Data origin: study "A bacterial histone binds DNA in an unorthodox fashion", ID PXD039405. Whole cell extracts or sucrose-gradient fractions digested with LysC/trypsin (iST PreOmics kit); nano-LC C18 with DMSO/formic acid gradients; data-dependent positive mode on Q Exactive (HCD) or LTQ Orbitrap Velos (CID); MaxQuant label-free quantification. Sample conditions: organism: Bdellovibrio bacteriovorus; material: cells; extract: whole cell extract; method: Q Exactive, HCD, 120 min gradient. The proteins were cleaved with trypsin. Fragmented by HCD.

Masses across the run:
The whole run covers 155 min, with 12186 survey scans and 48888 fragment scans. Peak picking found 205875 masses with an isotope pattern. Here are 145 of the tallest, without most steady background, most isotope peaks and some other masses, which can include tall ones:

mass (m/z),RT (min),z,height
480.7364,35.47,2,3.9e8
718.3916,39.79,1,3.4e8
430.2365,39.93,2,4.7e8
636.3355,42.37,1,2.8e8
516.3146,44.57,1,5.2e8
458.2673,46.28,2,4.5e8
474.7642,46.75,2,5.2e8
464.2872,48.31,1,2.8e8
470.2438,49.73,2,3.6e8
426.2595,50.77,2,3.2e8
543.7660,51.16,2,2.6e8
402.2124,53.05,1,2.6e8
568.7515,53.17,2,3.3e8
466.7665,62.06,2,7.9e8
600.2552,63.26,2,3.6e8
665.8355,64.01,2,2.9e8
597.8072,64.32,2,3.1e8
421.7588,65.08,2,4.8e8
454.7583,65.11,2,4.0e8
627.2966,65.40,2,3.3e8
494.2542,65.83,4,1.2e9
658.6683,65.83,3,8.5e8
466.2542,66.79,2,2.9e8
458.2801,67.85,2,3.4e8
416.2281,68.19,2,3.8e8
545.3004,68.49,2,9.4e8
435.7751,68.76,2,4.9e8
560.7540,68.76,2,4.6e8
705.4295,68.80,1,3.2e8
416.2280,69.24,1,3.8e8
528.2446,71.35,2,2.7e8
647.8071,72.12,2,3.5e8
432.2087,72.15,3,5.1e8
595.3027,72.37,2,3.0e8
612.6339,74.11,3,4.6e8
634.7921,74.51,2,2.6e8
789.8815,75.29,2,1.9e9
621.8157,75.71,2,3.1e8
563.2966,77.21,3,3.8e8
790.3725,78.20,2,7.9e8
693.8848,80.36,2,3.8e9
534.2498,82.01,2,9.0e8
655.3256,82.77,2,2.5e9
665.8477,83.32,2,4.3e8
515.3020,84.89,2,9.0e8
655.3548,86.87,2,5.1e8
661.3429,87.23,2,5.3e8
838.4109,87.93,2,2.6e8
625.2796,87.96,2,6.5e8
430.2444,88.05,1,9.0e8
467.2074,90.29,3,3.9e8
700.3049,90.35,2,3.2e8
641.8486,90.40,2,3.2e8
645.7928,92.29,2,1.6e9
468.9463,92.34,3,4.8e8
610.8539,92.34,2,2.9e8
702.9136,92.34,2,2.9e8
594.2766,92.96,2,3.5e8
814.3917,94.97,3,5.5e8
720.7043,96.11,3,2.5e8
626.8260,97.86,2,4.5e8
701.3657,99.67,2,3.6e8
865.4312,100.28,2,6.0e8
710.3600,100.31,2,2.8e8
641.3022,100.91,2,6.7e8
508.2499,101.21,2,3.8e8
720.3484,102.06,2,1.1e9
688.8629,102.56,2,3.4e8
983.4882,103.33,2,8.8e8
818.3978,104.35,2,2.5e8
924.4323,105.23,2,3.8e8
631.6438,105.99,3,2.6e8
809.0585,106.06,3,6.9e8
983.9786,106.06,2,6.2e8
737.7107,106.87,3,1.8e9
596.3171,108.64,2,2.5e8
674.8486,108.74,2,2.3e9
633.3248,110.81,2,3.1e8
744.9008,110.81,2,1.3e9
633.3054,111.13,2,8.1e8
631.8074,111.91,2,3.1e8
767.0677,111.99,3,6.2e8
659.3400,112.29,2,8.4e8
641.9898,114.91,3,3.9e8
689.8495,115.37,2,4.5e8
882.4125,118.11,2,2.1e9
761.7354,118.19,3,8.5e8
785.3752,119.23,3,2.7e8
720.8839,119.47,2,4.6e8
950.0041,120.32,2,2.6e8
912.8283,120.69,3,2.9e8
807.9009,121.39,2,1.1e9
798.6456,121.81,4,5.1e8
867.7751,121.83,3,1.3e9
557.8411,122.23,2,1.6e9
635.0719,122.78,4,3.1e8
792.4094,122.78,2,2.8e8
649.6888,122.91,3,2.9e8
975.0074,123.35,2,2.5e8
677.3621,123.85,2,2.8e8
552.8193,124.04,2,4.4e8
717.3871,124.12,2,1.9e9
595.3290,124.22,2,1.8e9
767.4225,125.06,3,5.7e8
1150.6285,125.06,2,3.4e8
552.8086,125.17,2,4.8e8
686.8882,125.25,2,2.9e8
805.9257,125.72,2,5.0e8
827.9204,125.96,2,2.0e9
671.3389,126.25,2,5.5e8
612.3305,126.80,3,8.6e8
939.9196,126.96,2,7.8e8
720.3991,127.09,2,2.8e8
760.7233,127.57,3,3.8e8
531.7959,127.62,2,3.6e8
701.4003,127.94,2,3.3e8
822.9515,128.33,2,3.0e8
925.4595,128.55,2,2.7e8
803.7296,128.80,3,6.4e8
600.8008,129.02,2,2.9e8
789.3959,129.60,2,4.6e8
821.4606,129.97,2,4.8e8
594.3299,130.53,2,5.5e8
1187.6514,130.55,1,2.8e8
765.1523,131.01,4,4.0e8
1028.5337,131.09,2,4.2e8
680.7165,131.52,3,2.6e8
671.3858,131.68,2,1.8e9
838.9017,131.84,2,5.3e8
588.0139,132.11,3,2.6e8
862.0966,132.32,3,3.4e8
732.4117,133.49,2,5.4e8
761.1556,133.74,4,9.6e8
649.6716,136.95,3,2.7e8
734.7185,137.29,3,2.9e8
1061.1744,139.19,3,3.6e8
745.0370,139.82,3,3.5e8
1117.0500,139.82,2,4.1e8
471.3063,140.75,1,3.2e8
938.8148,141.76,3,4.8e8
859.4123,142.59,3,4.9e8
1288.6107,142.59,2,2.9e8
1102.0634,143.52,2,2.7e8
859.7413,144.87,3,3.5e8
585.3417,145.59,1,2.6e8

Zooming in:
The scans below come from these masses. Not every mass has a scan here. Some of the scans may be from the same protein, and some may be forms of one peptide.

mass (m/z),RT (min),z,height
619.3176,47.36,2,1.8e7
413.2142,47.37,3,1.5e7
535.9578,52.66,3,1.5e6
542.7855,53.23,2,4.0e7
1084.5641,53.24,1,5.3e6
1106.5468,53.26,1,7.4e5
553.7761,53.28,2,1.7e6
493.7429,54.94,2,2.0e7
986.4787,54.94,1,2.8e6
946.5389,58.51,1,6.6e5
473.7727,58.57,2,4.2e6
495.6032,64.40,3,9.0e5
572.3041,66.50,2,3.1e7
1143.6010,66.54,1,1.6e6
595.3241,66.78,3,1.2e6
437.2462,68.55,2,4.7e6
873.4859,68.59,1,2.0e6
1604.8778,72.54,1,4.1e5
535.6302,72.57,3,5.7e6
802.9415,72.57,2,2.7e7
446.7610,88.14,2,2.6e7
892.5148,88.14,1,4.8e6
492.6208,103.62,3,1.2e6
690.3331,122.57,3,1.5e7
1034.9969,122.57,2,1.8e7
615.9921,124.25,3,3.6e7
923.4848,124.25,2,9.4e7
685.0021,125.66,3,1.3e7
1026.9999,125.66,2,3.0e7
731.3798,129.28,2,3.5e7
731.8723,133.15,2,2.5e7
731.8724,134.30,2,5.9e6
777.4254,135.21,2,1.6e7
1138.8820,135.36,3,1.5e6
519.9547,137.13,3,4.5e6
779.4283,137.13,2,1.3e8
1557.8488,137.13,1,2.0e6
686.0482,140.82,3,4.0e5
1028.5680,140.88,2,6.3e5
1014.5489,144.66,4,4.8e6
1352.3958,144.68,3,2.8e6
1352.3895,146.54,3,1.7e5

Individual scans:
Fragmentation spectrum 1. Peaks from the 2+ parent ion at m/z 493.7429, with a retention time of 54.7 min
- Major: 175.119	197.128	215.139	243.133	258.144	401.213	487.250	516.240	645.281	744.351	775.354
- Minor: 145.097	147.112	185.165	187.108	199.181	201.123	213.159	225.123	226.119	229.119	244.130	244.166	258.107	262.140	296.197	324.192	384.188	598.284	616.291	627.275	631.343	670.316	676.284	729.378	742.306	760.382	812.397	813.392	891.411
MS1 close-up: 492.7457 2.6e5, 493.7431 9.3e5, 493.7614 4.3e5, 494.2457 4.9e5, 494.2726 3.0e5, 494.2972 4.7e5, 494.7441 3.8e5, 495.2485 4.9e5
Best candidate: ELVEDPER
ID confidence: 99%
Other candidates: n/a
Fragment ions:
  175.12 y1+
  185.17 int(LV-CO)
  201.12 int(VE-CO)
  213.16 int(LV)
  215.14 a2+
  225.12 b2-H2O+
  229.12 int(VE)
  243.13 b2+
  324.19 b3-H2O+
  384.19 y3-NH3+
  401.21 y3+
  516.24 y4+
  627.28 y5-H2O+
  645.28 y5+
  744.35 y6+

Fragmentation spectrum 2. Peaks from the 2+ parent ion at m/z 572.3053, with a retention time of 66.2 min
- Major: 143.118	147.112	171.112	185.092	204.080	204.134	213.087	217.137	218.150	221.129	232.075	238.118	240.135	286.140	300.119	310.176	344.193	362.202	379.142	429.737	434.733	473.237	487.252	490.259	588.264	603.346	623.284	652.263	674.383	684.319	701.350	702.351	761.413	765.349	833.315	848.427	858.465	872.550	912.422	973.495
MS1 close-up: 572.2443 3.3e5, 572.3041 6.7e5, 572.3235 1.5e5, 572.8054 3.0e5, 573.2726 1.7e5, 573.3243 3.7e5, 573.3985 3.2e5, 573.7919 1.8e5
Best candidate: GLDPSAIQGTGK
ID confidence: 99%
Other candidates: n/a
Fragment ions:
  143.12 a2+
  147.11 y1+
  171.11 b2+
  185.09 int(PS)
  204.13 y2+
  213.09 int(DP)
  286.14 b3+
  300.12 int(DPS)
  344.19 y4-H2O+
  362.20 y4+
  429.74 y9++
  473.24 y5-NH3+
  487.25 y10++
  490.26 y5+
  603.35 y6+
  674.38 y7+
  761.41 y8+
  858.47 y9+
  973.50 y10+

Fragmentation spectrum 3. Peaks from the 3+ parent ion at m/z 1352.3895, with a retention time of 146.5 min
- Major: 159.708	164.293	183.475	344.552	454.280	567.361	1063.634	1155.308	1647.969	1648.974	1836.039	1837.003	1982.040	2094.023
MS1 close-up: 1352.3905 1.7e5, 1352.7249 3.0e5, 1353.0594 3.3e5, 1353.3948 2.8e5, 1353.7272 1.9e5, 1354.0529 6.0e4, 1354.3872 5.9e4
Best candidate: ITPNDLGGGTFSITN(deam)GGVFGSLLSTPILNFPQSAILGLHK
ID confidence: 45%
Other candidates: ITPN(deam)DLGGGTFSITNGGVFGSLLSTPILNFPQSAILGLHK (confidence 10%)
Fragment ions, taking the likeliest candidate:
  454.28 y4+
  567.36 y5+
  1063.63 y10+
  1647.97 y15+
  1648.97 y15+ M+1
  1836.04 y17+

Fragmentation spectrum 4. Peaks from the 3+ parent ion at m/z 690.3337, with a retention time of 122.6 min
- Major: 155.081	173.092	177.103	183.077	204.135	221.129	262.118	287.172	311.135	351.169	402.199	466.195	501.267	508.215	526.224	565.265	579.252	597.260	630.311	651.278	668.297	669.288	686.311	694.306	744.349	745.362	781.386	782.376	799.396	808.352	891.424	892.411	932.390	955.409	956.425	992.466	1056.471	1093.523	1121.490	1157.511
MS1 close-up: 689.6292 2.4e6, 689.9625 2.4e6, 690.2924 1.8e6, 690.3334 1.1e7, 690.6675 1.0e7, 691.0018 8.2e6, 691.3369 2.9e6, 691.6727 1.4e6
Best candidate: EAQNTAALLTTFNEVDM(ox)GK
ID confidence: 99%
Other candidates: n/a
Fragment ions:
  173.09 a2+
  183.08 b2-H2O+
  204.14 y2+
  262.12 int(FN)
  287.17 y3-CH4SO+
  311.14 b3-H2O+
  351.17 y3+
  402.20 y4-CH4SO+
  466.20 y4+
  501.27 y5-CH4SO+
  526.22 b5-H2O+
  565.27 y5+
  579.25 y10++
  597.26 b6-H2O+
  630.31 y6-CH4SO+
  668.30 b7-H2O+
  669.29 b7-NH3+
  686.31 b7+
  694.31 y6+
  744.35 y7-CH4SO+
  781.39 b8-H2O+
  782.38 b8-NH3+
  799.40 b8+
  808.35 y7+
  891.42 y8-CH4SO+
  955.41 y8+
  992.47 y9-CH4SO+
  1056.47 y9+
  1093.52 y10-CH4SO+
  1157.51 y10+

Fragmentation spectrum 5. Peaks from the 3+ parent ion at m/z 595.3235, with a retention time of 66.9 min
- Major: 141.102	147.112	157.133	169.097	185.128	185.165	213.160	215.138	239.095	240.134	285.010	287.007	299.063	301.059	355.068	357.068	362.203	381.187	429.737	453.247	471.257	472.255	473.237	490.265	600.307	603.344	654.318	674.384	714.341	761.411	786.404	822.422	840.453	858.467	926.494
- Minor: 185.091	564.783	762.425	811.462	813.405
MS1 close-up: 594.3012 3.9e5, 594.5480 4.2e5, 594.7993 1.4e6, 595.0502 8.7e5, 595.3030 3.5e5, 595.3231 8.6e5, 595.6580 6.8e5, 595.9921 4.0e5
Relative to scan 2, the neutral mass is about 640.35 Da heavier. Shared peaks include that scan's y1+, y4+, y5+, y6+, y7+, y8+, y9+ and y9++. Moved by the same mass: scan 2's b2+ to 811.46 (b7+ here), b3+ to 926.49 (b8+ here).
Best candidate: IVNEK(cam)GLDPSAIQGTGK
ID confidence: 70%
Other candidates: n/a
Fragment ions:
  147.11 y1+
  157.13 int(AI-CO)
  185.09 int(PS)
  185.13 int(AI)
  185.17 a2+
  213.16 b2+
  362.20 y4+
  429.74 y9++
  471.26 int(K(cam)GLD)
  472.26 y5-H2O+
  473.24 y5-NH3+
  490.27 y5+
  603.34 y6+
  674.38 y7+
  761.41 y8+
  786.40 y15++
  811.46 b7+
  840.45 y9-H2O+
  858.47 y9+
  926.49 b8+

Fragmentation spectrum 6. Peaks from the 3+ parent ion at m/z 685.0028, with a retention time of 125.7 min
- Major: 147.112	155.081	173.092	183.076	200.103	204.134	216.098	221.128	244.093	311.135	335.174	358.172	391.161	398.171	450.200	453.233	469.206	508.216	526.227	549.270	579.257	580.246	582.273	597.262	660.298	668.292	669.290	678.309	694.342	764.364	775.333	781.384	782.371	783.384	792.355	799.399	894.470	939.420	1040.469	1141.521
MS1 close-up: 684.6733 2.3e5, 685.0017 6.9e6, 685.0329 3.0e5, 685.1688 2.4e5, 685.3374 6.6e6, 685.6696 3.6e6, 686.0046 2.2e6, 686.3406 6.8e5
Relative to scan 4, the neutral mass is about 15.99 Da lighter. Shared peaks include that scan's b8+ and y2+. Shifted by that mass: scan 4's y3+ to 335.17, y4+ to 450.20, y5+ to 549.27, y6+ to 678.31, y7+ to 792.36.
Best candidate: EAQNTAALLTTFNEVDMGK
ID confidence: 99%
Other candidates: n/a
Fragment ions:
  147.11 y1+
  173.09 a2+
  183.08 b2-H2O+
  200.10 int(AQ)
  204.13 y2+
  216.10 int(NT)
  244.09 int(NE)
  311.14 b3-H2O+
  335.17 y3+
  358.17 int(NTAA)
  391.16 int(FNE)
  450.20 y4+
  526.23 b5-H2O+
  549.27 y5+
  597.26 b6-H2O+
  660.30 y6-H2O+
  668.29 b7-H2O+
  669.29 b7-NH3+
  678.31 y6+
  775.33 y7-NH3+
  781.38 b8-H2O+
  782.37 b8-NH3+
  792.36 y7+
  799.40 b8+
  894.47 b9-H2O+
  939.42 y8+
  1040.47 y9+
  1141.52 y10+

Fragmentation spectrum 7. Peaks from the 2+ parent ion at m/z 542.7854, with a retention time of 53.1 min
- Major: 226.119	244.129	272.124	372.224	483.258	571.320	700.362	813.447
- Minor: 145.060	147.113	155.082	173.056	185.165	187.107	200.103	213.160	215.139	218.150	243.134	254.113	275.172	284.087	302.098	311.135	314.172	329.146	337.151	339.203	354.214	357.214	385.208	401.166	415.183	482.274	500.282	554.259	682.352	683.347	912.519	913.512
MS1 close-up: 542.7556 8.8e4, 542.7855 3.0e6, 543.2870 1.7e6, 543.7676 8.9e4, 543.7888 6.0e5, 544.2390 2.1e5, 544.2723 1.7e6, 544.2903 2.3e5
Best candidate: GDVLEAQPGAK
ID confidence: 90%
Other candidates: n/a
Fragment ions:
  145.06 a2+
  147.11 y1+
  155.08 int(PG)
  173.06 b2+
  185.17 int(VL-CO)
  200.10 int(AQ)
  213.16 int(VL)
  215.14 int(LE-CO)
  218.15 y2+
  226.12 int(QP)
  243.13 int(LE)
  244.13 a3+
  254.11 b3-H2O+
  272.12 b3+
  275.17 y3+
  311.14 int(EAQ-H2O)
  314.17 int(LEA)
  329.15 int(EAQ)
  354.21 y4-H2O+
  357.21 a4+
  372.22 y4+
  385.21 b4+
  483.26 y5-NH3+
  500.28 y5+
  571.32 y6+
  682.35 y7-H2O+
  700.36 y7+
  813.45 y8+
  912.52 y9+

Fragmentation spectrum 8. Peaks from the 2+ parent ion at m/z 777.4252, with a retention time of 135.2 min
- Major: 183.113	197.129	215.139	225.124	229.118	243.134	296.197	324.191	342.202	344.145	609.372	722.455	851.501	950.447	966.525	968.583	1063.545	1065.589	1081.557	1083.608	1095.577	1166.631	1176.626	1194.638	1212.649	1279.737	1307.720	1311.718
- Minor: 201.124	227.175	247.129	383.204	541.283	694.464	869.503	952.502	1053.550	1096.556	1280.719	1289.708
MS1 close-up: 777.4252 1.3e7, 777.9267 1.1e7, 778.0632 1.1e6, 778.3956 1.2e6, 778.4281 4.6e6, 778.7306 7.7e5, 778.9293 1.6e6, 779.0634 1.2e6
Against scan 1, the neutral mass is about 567.36 Da heavier. Recurring here: that scan's b2+. Shifted by that mass: that scan's y3+ to 968.58 (y8+ here), y4+ to 1083.61 (y9+ here), y5+ to 1212.65 (y10+ here), y6+ to 1311.72 (y11+ here).
Best candidate: ELVEDPERLLLEV
ID confidence: 99%
Other candidates: n/a
Fragment ions:
  215.14 a2+
  225.12 b2-H2O+
  227.18 int(LL)
  229.12 y2-H2O+
  243.13 b2+
  247.13 y2+
  324.19 b3-H2O+
  342.20 b3+
  344.15 int(VED)
  383.20 int(PER)
  541.28 b9++
  609.37 int(PERLL)
  722.46 int(PERLLL)
  968.58 y8+
  1063.55 b9-H2O+
  1065.59 y9-H2O+
  1081.56 b9+
  1083.61 y9+
  1176.63 b10-H2O+
  1194.64 b10+
  1212.65 y10+
  1289.71 b11-H2O+
  1307.72 b11+
  1311.72 y11+

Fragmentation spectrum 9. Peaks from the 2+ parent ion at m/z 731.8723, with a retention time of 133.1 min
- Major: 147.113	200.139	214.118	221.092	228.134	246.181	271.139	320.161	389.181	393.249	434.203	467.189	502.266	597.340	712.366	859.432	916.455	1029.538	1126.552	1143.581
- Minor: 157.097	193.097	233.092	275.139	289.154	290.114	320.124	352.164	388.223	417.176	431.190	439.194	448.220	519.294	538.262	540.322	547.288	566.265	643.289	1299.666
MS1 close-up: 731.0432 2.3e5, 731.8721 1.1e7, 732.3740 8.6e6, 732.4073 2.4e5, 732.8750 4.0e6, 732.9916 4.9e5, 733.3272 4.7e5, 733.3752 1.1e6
Best candidate: YGVNLGFN(deam)GFFVK
ID confidence: 99%
Other candidates: n/a
Fragment ions:
  147.11 y1+
  157.10 int(GV)
  193.10 a2+
  200.14 int(NL-CO)
  214.12 int(VN)
  221.09 b2+
  228.13 int(NL)
  246.18 y2+
  271.14 int(GVN)
  320.12 int(GFN(deam))
  320.16 b3+
  352.16 int(GFF)
  393.25 y3+
  417.18 b4-NH3+
  434.20 b4+
  467.19 int(FN(deam)GF)
  519.29 a5+
  540.32 y4+
  547.29 b5+
  597.34 y5+
  712.37 y6+
  859.43 y7+
  916.46 y8+
  1029.54 y9+
  1126.55 y10-NH3+
  1143.58 y10+
  1299.67 y12+

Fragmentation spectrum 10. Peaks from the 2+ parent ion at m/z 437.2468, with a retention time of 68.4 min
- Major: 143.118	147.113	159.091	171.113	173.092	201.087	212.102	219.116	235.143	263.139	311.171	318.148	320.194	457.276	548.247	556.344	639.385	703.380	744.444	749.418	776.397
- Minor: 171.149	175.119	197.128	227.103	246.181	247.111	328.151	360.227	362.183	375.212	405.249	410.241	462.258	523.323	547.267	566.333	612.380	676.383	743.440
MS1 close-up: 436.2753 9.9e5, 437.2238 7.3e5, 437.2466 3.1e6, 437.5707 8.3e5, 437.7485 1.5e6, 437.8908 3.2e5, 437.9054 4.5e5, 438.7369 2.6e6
Best candidate: GLM(ox)VPNVK
ID confidence: 99%
Other candidates: n/a
Fragment ions:
  143.12 a2+
  147.11 y1+
  171.11 b2+
  197.13 int(VP)
  212.10 int(PN)
  219.12 int(M(ox)V-CO)
  246.18 y2+
  247.11 int(M(ox)V)
  311.17 int(VPN)
  318.15 b3+
  360.23 y3+
  405.25 precursor-CH4SO++
  410.24 int(VPNV)
  457.28 y4+
  556.34 y5+
  639.39 y6-CH4SO+
  703.38 y6+

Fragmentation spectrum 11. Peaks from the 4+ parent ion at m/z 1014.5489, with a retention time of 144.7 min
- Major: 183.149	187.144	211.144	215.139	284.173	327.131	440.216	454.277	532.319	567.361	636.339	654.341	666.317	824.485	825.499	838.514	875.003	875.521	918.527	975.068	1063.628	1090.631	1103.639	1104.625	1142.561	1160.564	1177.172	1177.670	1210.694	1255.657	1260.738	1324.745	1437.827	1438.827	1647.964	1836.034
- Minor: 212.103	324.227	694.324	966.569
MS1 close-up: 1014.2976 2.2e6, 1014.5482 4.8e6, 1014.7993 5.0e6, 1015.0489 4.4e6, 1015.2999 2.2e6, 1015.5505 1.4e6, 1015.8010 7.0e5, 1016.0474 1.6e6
Best candidate: ITPNDLGGGTFSITNGGVFGSLLSTPILNFPQSAILGLHK as its M+1 isotope
ID confidence: 80%
Other candidates: ITPNDLGGGTFSITN(deam)GGVFGSLLSTPILNFPQSAILGLHK (confidence 5%)
Deamidation and a 13C precursor both add about 1 Da.
Fragment ions, taking the likeliest candidate:
  183.15 int(PI-CO)
  187.14 a2+
  211.14 int(PI)
  212.10 int(PN)
  215.14 b2+
  284.17 y2+
  324.23 int(PIL)
  327.13 int(PND)
  440.22 int(PNDL)
  454.28 y4+
  532.32 y10++
  567.36 y5+
  636.34 b6-H2O+
  654.34 b6+
  824.49 y15++
  838.51 y8+
  875.00 y16++
  918.53 y17++
  966.57 y9+
  975.07 y18++
  1063.63 y10+
  1103.64 y21++
  1142.56 b12-H2O+
  1160.56 b12+
  1177.17 y22++
  1177.67 y22++ M+1
  1210.69 y11+
  1255.66 b13-H2O+
  1324.75 y12+
  1437.83 y13+
  1438.83 y28-H2O++
  1647.96 y15+
  1836.03 y17+

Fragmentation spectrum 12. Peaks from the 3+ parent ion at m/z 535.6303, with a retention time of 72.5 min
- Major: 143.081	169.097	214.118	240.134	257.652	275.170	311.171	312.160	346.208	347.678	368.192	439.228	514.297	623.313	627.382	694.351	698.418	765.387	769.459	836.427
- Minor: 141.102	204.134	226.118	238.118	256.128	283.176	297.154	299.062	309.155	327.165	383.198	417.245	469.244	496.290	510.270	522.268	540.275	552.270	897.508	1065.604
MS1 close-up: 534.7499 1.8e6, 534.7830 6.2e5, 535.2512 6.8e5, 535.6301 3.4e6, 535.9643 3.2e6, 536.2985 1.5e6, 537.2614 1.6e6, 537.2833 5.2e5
Best candidate: AAAPASAPAGAAALPAAAGK
ID confidence: 99%
Other candidates: n/a
Fragment ions:
  141.10 int(AP-CO)
  143.08 b2+
  169.10 int(AP)
  204.13 y2+
  214.12 b3+
  226.12 int(PAG)
  238.12 int(PAS-H2O)
  240.13 int(AAP)
  256.13 int(PAS)
  257.65 y6++
  275.17 y3+
  283.18 a4+
  297.15 int(APAG)
  311.17 b4+
  327.17 int(APAS)
  346.21 y4+
  368.19 int(PAGAA)
  417.25 y5+
  439.23 int(PAGAAA)
  469.24 b6+
  514.30 y6+
  522.27 b7-H2O+
  540.28 b7+
  627.38 y7+
  698.42 y8+
  765.39 b10+
  769.46 y9+
  836.43 b11+
  897.51 y11+
  1065.60 y13+

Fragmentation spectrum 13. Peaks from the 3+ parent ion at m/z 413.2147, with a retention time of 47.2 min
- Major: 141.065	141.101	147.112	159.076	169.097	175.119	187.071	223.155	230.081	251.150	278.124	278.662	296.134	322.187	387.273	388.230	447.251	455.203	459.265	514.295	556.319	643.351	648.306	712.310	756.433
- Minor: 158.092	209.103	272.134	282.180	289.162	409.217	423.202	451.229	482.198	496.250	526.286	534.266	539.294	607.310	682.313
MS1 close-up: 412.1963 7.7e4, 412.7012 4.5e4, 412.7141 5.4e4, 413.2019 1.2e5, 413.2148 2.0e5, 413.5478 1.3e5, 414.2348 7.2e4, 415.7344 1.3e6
Best candidate: DASAHLSPAVNR
ID confidence: 99%
Other candidates: n/a
Fragment ions:
  141.10 int(PA-CO)
  158.09 y1-NH3+
  159.08 a2+
  169.10 int(PA)
  175.12 y1+
  187.07 b2+
  209.10 int(AH)
  223.16 int(HL-CO)
  251.15 int(HL)
  272.13 y2-NH3+
  278.12 int(SAH-H2O)
  278.66 y5++
  289.16 y2+
  296.13 int(SAH)
  322.19 int(AHL)
  388.23 y3+
  409.22 int(SAHL)
  447.25 y8++
  459.27 y4+
  482.20 b5+
  526.29 y10++
  539.29 y5-NH3+
  556.32 y5+
  643.35 y6+
  682.31 b7+
  756.43 y7+

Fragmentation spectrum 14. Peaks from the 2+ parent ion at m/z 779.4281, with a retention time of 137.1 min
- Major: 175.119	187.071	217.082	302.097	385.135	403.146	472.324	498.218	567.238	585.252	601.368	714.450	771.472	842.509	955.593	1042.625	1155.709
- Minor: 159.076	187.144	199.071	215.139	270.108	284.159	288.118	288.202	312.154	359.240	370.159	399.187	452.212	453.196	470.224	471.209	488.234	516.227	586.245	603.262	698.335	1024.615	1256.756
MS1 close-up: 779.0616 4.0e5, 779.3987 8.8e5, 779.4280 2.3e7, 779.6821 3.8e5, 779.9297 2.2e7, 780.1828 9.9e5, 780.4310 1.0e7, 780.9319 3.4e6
Best candidate: DADTLSLAGIELAIR
ID confidence: 99%
Other candidates: n/a
Fragment ions:
  159.08 a2+
  175.12 y1+
  187.07 b2+
  187.14 int(TL-CO)
  199.07 int(DT-H2O)
  215.14 int(TL)
  217.08 int(DT)
  270.11 int(ADT-H2O)
  288.12 int(ADT)
  288.20 y2+
  302.10 b3+
  359.24 y3+
  385.14 b4-H2O+
  403.15 b4+
  472.32 y4+
  488.23 a5+
  498.22 b5-H2O+
  516.23 b5+
  585.25 b6-H2O+
  601.37 y5+
  603.26 b6+
  698.34 b7-H2O+
  714.45 y6+
  771.47 y7+
  842.51 y8+
  955.59 y9+
  1024.62 y10-H2O+
  1042.63 y10+
  1155.71 y11+
  1256.76 y12+

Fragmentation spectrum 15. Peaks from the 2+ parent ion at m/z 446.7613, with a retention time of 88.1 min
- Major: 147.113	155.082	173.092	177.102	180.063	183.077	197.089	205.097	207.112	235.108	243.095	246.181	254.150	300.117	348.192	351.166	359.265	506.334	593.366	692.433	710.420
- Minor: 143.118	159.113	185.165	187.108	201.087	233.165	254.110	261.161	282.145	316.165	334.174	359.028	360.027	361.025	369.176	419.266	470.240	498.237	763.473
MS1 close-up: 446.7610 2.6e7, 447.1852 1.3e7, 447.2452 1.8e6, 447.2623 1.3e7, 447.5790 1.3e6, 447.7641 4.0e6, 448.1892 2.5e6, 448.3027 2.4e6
Best candidate: EAVSFLVK
ID confidence: 99%
Other candidates: n/a
Fragment ions:
  147.11 y1+
  159.11 int(VS-CO)
  173.09 a2+
  183.08 b2-H2O+
  187.11 int(VS)
  201.09 b2+
  207.11 int(SF-CO)
  233.17 int(FL-CO)
  235.11 int(SF)
  246.18 y2+
  261.16 int(FL)
  282.15 b3-H2O+
  316.17 int(VSF-H2O)
  334.17 int(VSF)
  348.19 int(SFL)
  359.27 y3+
  369.18 b4-H2O+
  506.33 y4+
  593.37 y5+
  692.43 y6+
  763.47 y7+

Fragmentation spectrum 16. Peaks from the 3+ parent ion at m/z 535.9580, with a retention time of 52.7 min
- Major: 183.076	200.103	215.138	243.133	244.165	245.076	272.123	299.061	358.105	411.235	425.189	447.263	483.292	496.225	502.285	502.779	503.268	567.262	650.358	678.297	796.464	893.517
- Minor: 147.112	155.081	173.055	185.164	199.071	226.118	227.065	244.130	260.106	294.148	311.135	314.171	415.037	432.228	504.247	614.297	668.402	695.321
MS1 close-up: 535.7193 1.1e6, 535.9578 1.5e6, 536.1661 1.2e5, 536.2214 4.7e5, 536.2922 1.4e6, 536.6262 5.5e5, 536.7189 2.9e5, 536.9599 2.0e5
Relative to scan 7, this peptide measures about 521.30 Da heavier. Recurring here: scan 7's b2+, b3+ and y1+. Moved by the same mass: scan 7's y3+ to 796.46 (y8+ here), y4+ to 893.52 (y9+ here).
Best candidate: GDVLEAQPGAK(cam)PAAPK
ID confidence: 90%
Other candidates: n/a
Fragment ions:
  147.11 y1+
  155.08 int(PG)
  173.06 b2+
  200.10 int(AQ)
  215.14 int(LE-CO)
  226.12 int(QP)
  243.13 int(LE)
  244.13 a3+
  244.17 y2+
  272.12 b3+
  314.17 int(LEA)
  411.24 int(PGAK(cam))
  447.26 y9++
  483.29 y5+
  502.78 y10-NH3++
  668.40 y6+
  796.46 y8+
  893.52 y9+

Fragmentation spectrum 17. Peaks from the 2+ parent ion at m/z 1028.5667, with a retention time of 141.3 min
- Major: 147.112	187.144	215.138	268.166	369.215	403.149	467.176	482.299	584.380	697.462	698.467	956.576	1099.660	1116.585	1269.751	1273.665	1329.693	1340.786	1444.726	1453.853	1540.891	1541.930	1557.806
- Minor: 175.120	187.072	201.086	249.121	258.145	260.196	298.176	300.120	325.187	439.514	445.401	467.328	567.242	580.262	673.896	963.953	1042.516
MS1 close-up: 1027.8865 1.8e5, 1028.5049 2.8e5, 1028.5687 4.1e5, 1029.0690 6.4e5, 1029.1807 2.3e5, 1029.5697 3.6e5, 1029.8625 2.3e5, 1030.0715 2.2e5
Relative to scan 14, the neutral mass is about 498.28 Da heavier. The peaks in common include that scan's b2+ and b4+. Moved by the same mass: scan 14's y5+ to 1099.66 (y10+ here), y7+ to 1269.75 (y12+ here), y8+ to 1340.79 (y13+ here), y9+ to 1453.85 (y14+ here), y10+ to 1540.89 (y15+ here).
Best candidate: DADTLSLAGIELAIRDLAAK
ID confidence: 90%
Other candidates: n/a
Fragment ions:
  147.11 y1+
  187.07 b2+
  403.15 b4+
  1099.66 y10+
  1269.75 y12+
  1340.79 y13+
  1453.85 y14+
  1540.89 y15+

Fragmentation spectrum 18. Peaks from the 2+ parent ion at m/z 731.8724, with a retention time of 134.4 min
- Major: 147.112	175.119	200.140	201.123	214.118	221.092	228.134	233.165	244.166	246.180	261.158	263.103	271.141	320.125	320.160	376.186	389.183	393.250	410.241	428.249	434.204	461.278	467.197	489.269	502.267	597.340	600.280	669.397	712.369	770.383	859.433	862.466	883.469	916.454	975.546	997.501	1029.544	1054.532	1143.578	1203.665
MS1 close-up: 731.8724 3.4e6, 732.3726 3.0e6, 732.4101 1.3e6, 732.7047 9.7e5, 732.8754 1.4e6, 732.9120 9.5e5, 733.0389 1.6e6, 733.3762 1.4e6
Same precursor as scan 9. The peaks in common include that scan's y2+, y3+, y5+, y6+, y7+, y8+, y9+ and y10+.
Best candidate: YGVNLGFN(deam)GFFVK
ID confidence: 99%
Other candidates: n/a
Fragment ions:
  147.11 y1+
  221.09 b2+
  246.18 y2+
  271.14 int(GVN)
  320.13 int(GFN(deam))
  320.16 b3+
  393.25 y3+
  434.20 b4+
  597.34 y5+
  712.37 y6+
  859.43 y7+
  916.45 y8+
  1029.54 y9+
  1143.58 y10+

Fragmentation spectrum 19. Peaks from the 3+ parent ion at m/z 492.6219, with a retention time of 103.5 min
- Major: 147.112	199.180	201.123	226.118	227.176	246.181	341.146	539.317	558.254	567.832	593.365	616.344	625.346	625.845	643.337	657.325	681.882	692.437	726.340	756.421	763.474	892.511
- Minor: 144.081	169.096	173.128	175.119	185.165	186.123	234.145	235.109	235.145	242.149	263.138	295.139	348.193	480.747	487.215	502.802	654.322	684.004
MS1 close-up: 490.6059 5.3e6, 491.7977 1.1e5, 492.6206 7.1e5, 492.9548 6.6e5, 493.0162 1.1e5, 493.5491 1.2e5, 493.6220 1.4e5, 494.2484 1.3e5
Against scan 15, this peptide measures about 583.34 Da heavier. The peaks in common include scan 15's y1+, y2+, y5+, y6+ and y7+.
Best candidate: IIDGK(cam)EAVSFLVK
ID confidence: 75%
Other candidates: n/a
Fragment ions:
  147.11 y1+
  199.18 a2+
  227.18 b2+
  235.11 int(SF)
  246.18 y2+
  348.19 b6-H2O++
  487.22 int(DGK(cam)E)
  539.32 y9++
  567.83 y10++
  593.37 y5+
  616.34 y11-H2O++
  625.35 y11++
  625.85 y11++ M+1
  681.88 y12++
  692.44 y6+
  763.47 y7+
  892.51 y8+

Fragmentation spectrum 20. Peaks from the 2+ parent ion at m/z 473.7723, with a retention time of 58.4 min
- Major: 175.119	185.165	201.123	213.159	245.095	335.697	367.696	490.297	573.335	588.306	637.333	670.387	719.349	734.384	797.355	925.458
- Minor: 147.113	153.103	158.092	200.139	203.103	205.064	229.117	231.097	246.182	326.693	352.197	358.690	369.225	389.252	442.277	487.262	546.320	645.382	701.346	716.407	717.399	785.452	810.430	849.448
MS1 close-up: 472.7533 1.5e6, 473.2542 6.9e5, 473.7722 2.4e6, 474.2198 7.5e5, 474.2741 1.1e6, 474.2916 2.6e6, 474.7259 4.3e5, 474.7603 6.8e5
Best candidate: LVPM(ox)TTIR
ID confidence: 99%
Other candidates: n/a
Fragment ions:
  158.09 y1-NH3+
  175.12 y1+
  185.17 a2+
  203.10 int(TT)
  213.16 b2+
  245.10 int(PM(ox))
  335.70 y6-CH4SO++
  358.69 y6-H2O++
  367.70 y6++
  389.25 y3+
  490.30 y4+
  573.34 y5-CH4SO+
  637.33 y5+
  670.39 y6-CH4SO+
  734.38 y6+

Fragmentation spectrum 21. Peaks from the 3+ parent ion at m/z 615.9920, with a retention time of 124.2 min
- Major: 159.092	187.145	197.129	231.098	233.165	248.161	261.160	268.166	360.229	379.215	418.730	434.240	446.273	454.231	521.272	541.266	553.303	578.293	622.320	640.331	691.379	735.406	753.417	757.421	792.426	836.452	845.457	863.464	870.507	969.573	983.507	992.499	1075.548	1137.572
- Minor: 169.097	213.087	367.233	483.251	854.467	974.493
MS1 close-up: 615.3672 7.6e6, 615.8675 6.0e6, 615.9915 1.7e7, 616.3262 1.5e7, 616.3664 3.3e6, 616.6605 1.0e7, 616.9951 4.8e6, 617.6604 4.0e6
Best candidate: VPAVGESITEATIGSWTK
ID confidence: 95%
Other candidates: n/a
Fragment ions:
  159.09 imm(W)
  169.10 int(PA)
  197.13 b2+
  213.09 int(TE-H2O)
  231.10 int(TE)
  248.16 y2+
  268.17 b3+
  367.23 b4+
  434.24 y3+
  454.23 int(PAVGE)
  521.27 y4+
  541.27 int(PAVGES)
  553.30 b6+
  578.29 y5+
  622.32 b7-H2O+
  640.33 b7+
  691.38 y6+
  735.41 b8-H2O+
  753.42 b8+
  792.43 y7+
  836.45 b9-H2O+
  845.46 y8-H2O+
  854.47 b9+
  863.46 y8+
  974.49 y9-H2O+
  983.51 b10+
  992.50 y9+
  1075.55 y10-H2O+
  1137.57 b12-H2O+

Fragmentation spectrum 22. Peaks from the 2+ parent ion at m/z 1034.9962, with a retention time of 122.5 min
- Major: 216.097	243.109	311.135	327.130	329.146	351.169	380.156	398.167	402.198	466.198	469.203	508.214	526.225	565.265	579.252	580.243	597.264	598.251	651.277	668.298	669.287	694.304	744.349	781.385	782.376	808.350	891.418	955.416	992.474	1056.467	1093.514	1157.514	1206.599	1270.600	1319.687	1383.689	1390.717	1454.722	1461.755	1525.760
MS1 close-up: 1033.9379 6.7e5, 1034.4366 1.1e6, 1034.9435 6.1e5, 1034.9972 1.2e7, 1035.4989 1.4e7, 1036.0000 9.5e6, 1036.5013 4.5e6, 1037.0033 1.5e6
The same neutral mass as scan 4, in a different charge state and at about the same time. Shared peaks include that scan's y3+, y4+, y5+, y6+, y7+, y8+, y9+ and y10+.
Best candidate: EAQNTAALLTTFNEVDM(ox)GK
ID confidence: 99%
Other candidates: n/a
Fragment ions:
  216.10 int(NT)
  243.11 int(QN)
  311.14 b3-H2O+
  329.15 b3+
  351.17 y3+
  402.20 y4-CH4SO+
  466.20 y4+
  526.23 b5-H2O+
  565.27 y5+
  597.26 b6-H2O+
  598.25 b6-NH3+
  668.30 b7-H2O+
  669.29 b7-NH3+
  694.30 y6+
  744.35 y7-CH4SO+
  781.39 b8-H2O+
  782.38 b8-NH3+
  808.35 y7+
  891.42 y8-CH4SO+
  955.42 y8+
  992.47 y9-CH4SO+
  1056.47 y9+
  1093.51 y10-CH4SO+
  1157.51 y10+
  1206.60 y11-CH4SO+
  1270.60 y11+
  1319.69 y12-CH4SO+
  1383.69 y12+
  1390.72 y13-CH4SO+
  1454.72 y13+
  1461.76 y14-CH4SO+
  1525.76 y14+

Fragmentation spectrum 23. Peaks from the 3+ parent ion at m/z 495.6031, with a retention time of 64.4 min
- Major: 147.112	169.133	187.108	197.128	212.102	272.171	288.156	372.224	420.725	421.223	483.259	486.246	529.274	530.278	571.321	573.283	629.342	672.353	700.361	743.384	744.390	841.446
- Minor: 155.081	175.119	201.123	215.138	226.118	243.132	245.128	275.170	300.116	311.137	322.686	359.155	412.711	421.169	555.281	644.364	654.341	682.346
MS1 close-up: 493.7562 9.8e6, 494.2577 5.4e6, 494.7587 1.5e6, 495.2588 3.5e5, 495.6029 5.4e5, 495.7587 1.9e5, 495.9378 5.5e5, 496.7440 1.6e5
Best candidate: LTK(cm)GDVLDAQPAAK
ID confidence: 70%
Other candidates: n/a
Fragment ions:
  147.11 y1+
  197.13 b2-H2O+
  201.12 b3++
  215.14 b2+
  359.16 int(K(cm)GD)
  486.25 b9++
  555.28 b5-H2O+
  573.28 b5+
  654.34 b6-H2O+
  672.35 b6+
  682.35 y7-H2O+
  700.36 y7+

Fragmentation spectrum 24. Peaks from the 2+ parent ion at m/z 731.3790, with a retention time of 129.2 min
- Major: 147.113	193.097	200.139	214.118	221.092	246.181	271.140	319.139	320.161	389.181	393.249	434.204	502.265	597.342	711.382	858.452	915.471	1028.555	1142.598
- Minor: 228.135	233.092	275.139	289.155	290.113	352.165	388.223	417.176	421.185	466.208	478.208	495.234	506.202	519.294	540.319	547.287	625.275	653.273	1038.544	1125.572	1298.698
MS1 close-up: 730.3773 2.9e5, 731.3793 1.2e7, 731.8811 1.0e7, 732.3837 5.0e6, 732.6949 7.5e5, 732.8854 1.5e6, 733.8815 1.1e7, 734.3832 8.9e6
Against scan 9, this peptide measures about 0.99 Da lighter. Recurring here: that scan's b3+, b4+, b5+, y1+, y2+, y3+, y4+ and y5+. Moved by the same mass: that scan's y6+ to 711.38, y7+ to 858.45, y8+ to 915.47, y9+ to 1028.56, y10+ to 1142.60.
Best candidate: YGVNLGFNGFFVK
ID confidence: 99%
Other candidates: n/a
Fragment ions:
  147.11 y1+
  193.10 a2+
  200.14 int(NL-CO)
  214.12 int(VN)
  221.09 b2+
  228.14 int(NL)
  246.18 y2+
  271.14 int(GVN)
  319.14 int(GFN)
  320.16 b3+
  352.17 int(GFF)
  393.25 y3+
  417.18 b4-NH3+
  434.20 b4+
  466.21 int(FNGF)
  519.29 a5+
  540.32 y4+
  547.29 b5+
  597.34 y5+
  711.38 y6+
  858.45 y7+
  915.47 y8+
  1028.56 y9+
  1125.57 y10-NH3+
  1142.60 y10+
  1298.70 y12+

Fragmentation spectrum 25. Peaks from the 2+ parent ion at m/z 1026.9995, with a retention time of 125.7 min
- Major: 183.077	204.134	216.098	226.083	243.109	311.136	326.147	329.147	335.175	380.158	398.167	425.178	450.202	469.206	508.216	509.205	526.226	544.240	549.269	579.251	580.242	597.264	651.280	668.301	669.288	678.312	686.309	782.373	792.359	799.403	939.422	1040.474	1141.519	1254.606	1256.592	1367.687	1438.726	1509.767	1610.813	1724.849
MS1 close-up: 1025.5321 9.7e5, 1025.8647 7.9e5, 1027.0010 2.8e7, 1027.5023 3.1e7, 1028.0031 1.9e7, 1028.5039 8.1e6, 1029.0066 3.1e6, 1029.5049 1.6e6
Same neutral mass as scan 6, in a different charge state and at about the same time. Shared peaks include scan 6's y3+, y4+, y5+, y6+, y7+, y8+, y9+ and y10+.
Best candidate: EAQNTAALLTTFNEVDMGK
ID confidence: 99%
Other candidates: n/a
Fragment ions:
  183.08 b2-H2O+
  204.13 y2+
  216.10 int(NT)
  243.11 int(QN)
  311.14 b3-H2O+
  329.15 b3+
  335.18 y3+
  425.18 b4-H2O+
  450.20 y4+
  526.23 b5-H2O+
  544.24 b5+
  549.27 y5+
  597.26 b6-H2O+
  668.30 b7-H2O+
  669.29 b7-NH3+
  678.31 y6+
  686.31 b7+
  782.37 b8-NH3+
  792.36 y7+
  799.40 b8+
  939.42 y8+
  1040.47 y9+
  1141.52 y10+
  1254.61 y11+
  1367.69 y12+
  1438.73 y13+
  1509.77 y14+
  1610.81 y15+
  1724.85 y16+

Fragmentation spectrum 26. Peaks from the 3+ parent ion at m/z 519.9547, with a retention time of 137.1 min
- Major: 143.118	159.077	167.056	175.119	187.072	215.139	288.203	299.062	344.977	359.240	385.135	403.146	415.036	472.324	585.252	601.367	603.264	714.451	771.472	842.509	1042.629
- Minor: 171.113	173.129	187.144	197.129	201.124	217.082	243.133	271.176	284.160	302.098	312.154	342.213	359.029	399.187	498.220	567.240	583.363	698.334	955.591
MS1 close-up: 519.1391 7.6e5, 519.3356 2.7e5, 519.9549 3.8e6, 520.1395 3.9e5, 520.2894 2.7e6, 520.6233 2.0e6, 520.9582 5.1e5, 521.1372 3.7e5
The same neutral mass as scan 14, at another charge and at about the same time. Recurring here: that scan's y3+, y4+, y5+, y6+, y7+, y8+, y9+ and y10+.
Best candidate: DADTLSLAGIELAIR
ID confidence: 99%
Other candidates: n/a
Fragment ions:
  143.12 int(GI-CO)
  159.08 a2+
  171.11 int(GI)
  173.13 int(LS-CO)
  175.12 y1+
  187.07 b2+
  187.14 int(TL-CO)
  197.13 int(TL-H2O)
  201.12 int(LS)
  215.14 int(TL)
  217.08 int(DT)
  243.13 int(IE)
  271.18 y2-NH3+
  288.20 y2+
  302.10 b3+
  342.21 y3-NH3+
  359.24 y3+
  385.14 b4-H2O+
  403.15 b4+
  472.32 y4+
  498.22 b5-H2O+
  585.25 b6-H2O+
  601.37 y5+
  603.26 b6+
  698.33 b7-H2O+
  714.45 y6+
  771.47 y7+
  842.51 y8+
  955.59 y9+
  1042.63 y10+

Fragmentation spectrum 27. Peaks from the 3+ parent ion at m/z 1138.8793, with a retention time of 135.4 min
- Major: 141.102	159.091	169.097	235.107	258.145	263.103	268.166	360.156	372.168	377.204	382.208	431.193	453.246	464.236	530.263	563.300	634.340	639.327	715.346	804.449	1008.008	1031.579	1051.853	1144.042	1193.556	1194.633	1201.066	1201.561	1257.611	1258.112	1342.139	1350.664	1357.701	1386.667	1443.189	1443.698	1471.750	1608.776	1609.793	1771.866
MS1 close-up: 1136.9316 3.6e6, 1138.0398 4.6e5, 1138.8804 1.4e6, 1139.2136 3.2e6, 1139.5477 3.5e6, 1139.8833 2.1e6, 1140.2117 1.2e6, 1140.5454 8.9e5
Best candidate: DFPAVNAWINGTDIEYHNYYNIGIAVSTEK
ID confidence: 99%
Other candidates: n/a
Fragment ions:
  141.10 int(PA-CO)
  159.09 imm(W)
  169.10 int(PA)
  235.11 a2+
  258.15 y2-H2O+
  263.10 b2+
  268.17 int(PAV)
  360.16 b3+
  372.17 int(NAW)
  377.20 y3+
  382.21 int(PAVN)
  431.19 b4+
  453.25 int(PAVNA)
  464.24 y4+
  530.26 b5+
  563.30 y5+
  634.34 y6+
  639.33 int(PAVNAW)
  715.35 b7+
  804.45 y8+
  1031.58 y10+
  1144.04 y20++
  1194.63 y11+
  1201.07 y21++
  1257.61 y22++
  1258.11 y22++ M+1
  1342.14 y23-NH3++
  1350.66 y23++
  1357.70 y12+
  1443.19 y25++
  1443.70 y25++ M+1
  1471.75 y13+
  1771.87 y15+

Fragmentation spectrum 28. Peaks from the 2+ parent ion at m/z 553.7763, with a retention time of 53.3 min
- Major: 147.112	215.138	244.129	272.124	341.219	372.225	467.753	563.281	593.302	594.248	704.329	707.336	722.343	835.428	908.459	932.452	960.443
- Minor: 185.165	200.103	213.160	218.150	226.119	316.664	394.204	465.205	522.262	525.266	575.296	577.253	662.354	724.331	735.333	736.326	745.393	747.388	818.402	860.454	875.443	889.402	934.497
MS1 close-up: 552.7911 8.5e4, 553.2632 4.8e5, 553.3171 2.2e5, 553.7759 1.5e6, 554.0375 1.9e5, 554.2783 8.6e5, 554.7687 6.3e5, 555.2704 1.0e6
Best candidate: GDVLDAQPAAK with a sodium ion in place of a proton (+21.982 Da) (unlocalised)
ID confidence: 90%
Other candidates: n/a
Fragment ions:
  147.11 y1+
  185.17 int(VL-CO)
  200.10 int(AQ)
  213.16 int(VL)
  218.15 y2+
  226.12 int(QP)
  244.13 a3+
  272.12 b3+
  467.75 y9++
  525.27 y10++
  704.33 y7-H2O+
  722.34 y7+
  818.40 y8-NH3+
  835.43 y8+
  889.40 b9+
  934.50 y9+
  960.44 b10+

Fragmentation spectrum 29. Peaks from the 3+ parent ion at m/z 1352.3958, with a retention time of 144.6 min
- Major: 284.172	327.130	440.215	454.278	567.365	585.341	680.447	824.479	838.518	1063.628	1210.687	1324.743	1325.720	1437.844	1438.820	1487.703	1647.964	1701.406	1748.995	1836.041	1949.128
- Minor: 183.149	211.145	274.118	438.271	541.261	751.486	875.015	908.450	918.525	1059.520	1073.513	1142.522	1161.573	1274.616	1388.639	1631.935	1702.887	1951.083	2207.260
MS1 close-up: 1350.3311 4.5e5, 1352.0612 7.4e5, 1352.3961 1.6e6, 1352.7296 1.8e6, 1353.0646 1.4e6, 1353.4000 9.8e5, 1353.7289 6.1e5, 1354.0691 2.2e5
Best candidate: ITPNDLGGGTFSITNGGVFGSLLSTPILNFPQSAILGLHK as its M+1 isotope
ID confidence: 50%
Other candidates: ITPNDLGGGTFSITN(deam)GGVFGSLLSTPILNFPQSAILGLHK (confidence 35%)
Deamidation and a 13C precursor both add about 1 Da.
Fragment ions, taking the likeliest candidate:
  183.15 int(PI-CO)
  211.15 int(PI)
  284.17 y2+
  327.13 int(PND)
  438.27 int(PILN)
  440.22 int(PNDL)
  454.28 y4+
  541.26 b5+
  567.37 y5+
  585.34 int(PILNF)
  680.45 y6+
  751.49 y7+
  824.48 y15++
  838.52 y8+
  875.02 y16++
  908.45 b10-H2O+
  918.53 y17++
  1063.63 y10+
  1073.51 b11+
  1210.69 y11+
  1324.74 y12+
  1437.84 y13+
  1438.82 y28-H2O++
  1647.96 y15+
  1749.00 y16+
  1836.04 y17+
  1949.13 y18+

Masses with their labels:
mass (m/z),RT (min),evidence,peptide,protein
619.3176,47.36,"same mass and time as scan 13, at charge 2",DASAHLSPAVNR,sucB
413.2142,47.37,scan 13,DASAHLSPAVNR,sucB
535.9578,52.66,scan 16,GDVLEAQPGAK(cam)PAAPK,sucB
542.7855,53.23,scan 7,GDVLEAQPGAK,-
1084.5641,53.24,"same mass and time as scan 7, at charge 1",GDVLEAQPGAK,-
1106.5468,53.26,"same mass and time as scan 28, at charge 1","GDVLDAQPAAK and a sodium ion in place of a proton (+21.982 Da), position not fixed by the fragments",a variant or close relative of sucB
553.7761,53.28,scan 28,"GDVLDAQPAAK plus a sodium ion in place of a proton (+21.982 Da), site not determined",a variant or close relative of sucB
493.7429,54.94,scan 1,ELVEDPER,sucB
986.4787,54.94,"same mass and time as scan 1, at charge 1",ELVEDPER,sucB
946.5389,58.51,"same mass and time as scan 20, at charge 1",LVPM(ox)TTIR,sucB
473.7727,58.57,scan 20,LVPM(ox)TTIR,sucB
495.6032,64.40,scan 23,LTK(cm)GDVLDAQPAAK (uncertain),"a variant or close relative of sucB, if the peptide is right"
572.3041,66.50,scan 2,GLDPSAIQGTGK,sucB
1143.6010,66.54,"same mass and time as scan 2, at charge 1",GLDPSAIQGTGK,sucB
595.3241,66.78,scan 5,IVNEK(cam)GLDPSAIQGTGK (uncertain),"sucB, if the peptide is right"
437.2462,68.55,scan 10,GLM(ox)VPNVK,sucB
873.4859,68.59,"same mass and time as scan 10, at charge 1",GLM(ox)VPNVK,sucB
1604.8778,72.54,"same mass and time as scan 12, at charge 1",AAAPASAPAGAAALPAAAGK,sucB
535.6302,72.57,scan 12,AAAPASAPAGAAALPAAAGK,sucB
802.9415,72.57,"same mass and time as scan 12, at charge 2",AAAPASAPAGAAALPAAAGK,sucB
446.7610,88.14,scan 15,EAVSFLVK,sucB
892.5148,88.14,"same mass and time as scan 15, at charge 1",EAVSFLVK,sucB
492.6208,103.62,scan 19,IIDGK(cam)EAVSFLVK (uncertain),"sucB, if the peptide is right"
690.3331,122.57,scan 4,EAQNTAALLTTFNEVDM(ox)GK,sucB
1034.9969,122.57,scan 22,EAQNTAALLTTFNEVDM(ox)GK,sucB
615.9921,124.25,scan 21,VPAVGESITEATIGSWTK,sucB
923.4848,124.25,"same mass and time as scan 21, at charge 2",VPAVGESITEATIGSWTK,sucB
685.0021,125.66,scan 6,EAQNTAALLTTFNEVDMGK,sucB
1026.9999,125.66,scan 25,EAQNTAALLTTFNEVDMGK,sucB
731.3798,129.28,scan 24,YGVNLGFNGFFVK,sucB
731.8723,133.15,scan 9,YGVNLGFN(deam)GFFVK,sucB
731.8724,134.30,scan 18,YGVNLGFN(deam)GFFVK,sucB
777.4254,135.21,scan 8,ELVEDPERLLLEV,sucB
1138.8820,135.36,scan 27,DFPAVNAWINGTDIEYHNYYNIGIAVSTEK,sucB
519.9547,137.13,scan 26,DADTLSLAGIELAIR,sucB
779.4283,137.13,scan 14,DADTLSLAGIELAIR,sucB
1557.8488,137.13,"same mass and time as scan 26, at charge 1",DADTLSLAGIELAIR,sucB
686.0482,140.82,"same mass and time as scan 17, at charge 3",DADTLSLAGIELAIRDLAAK,sucB
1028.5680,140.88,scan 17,DADTLSLAGIELAIRDLAAK,sucB
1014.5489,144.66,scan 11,ITPNDLGGGTFSITNGGVFGSLLSTPILNFPQSAILGLHK as its M+1 isotope (uncertain),sucB
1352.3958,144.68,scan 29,ITPNDLGGGTFSITNGGVFGSLLSTPILNFPQSAILGLHK as its M+1 isotope (uncertain),sucB
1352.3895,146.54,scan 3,ITPNDLGGGTFSITN(deam)GGVFGSLLSTPILNFPQSAILGLHK (only a guess),"sucB, if the peptide is right"

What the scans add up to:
- Scans 1, 2, 4, 6, 8, 9, 10, 11, 12, 13, 14, 15, 16, 17, 18, 20, 21, 22, 24, 25, 26, 27, 28 and 29: 17 peptides of Dihydrolipoyllysine-residue succinyltransferase component of 2-oxoglutarate dehydrogenase complex (sucB, Q6MJP1) or of its close relatives. Scans 3, 5, 19 and 23 may belong here too.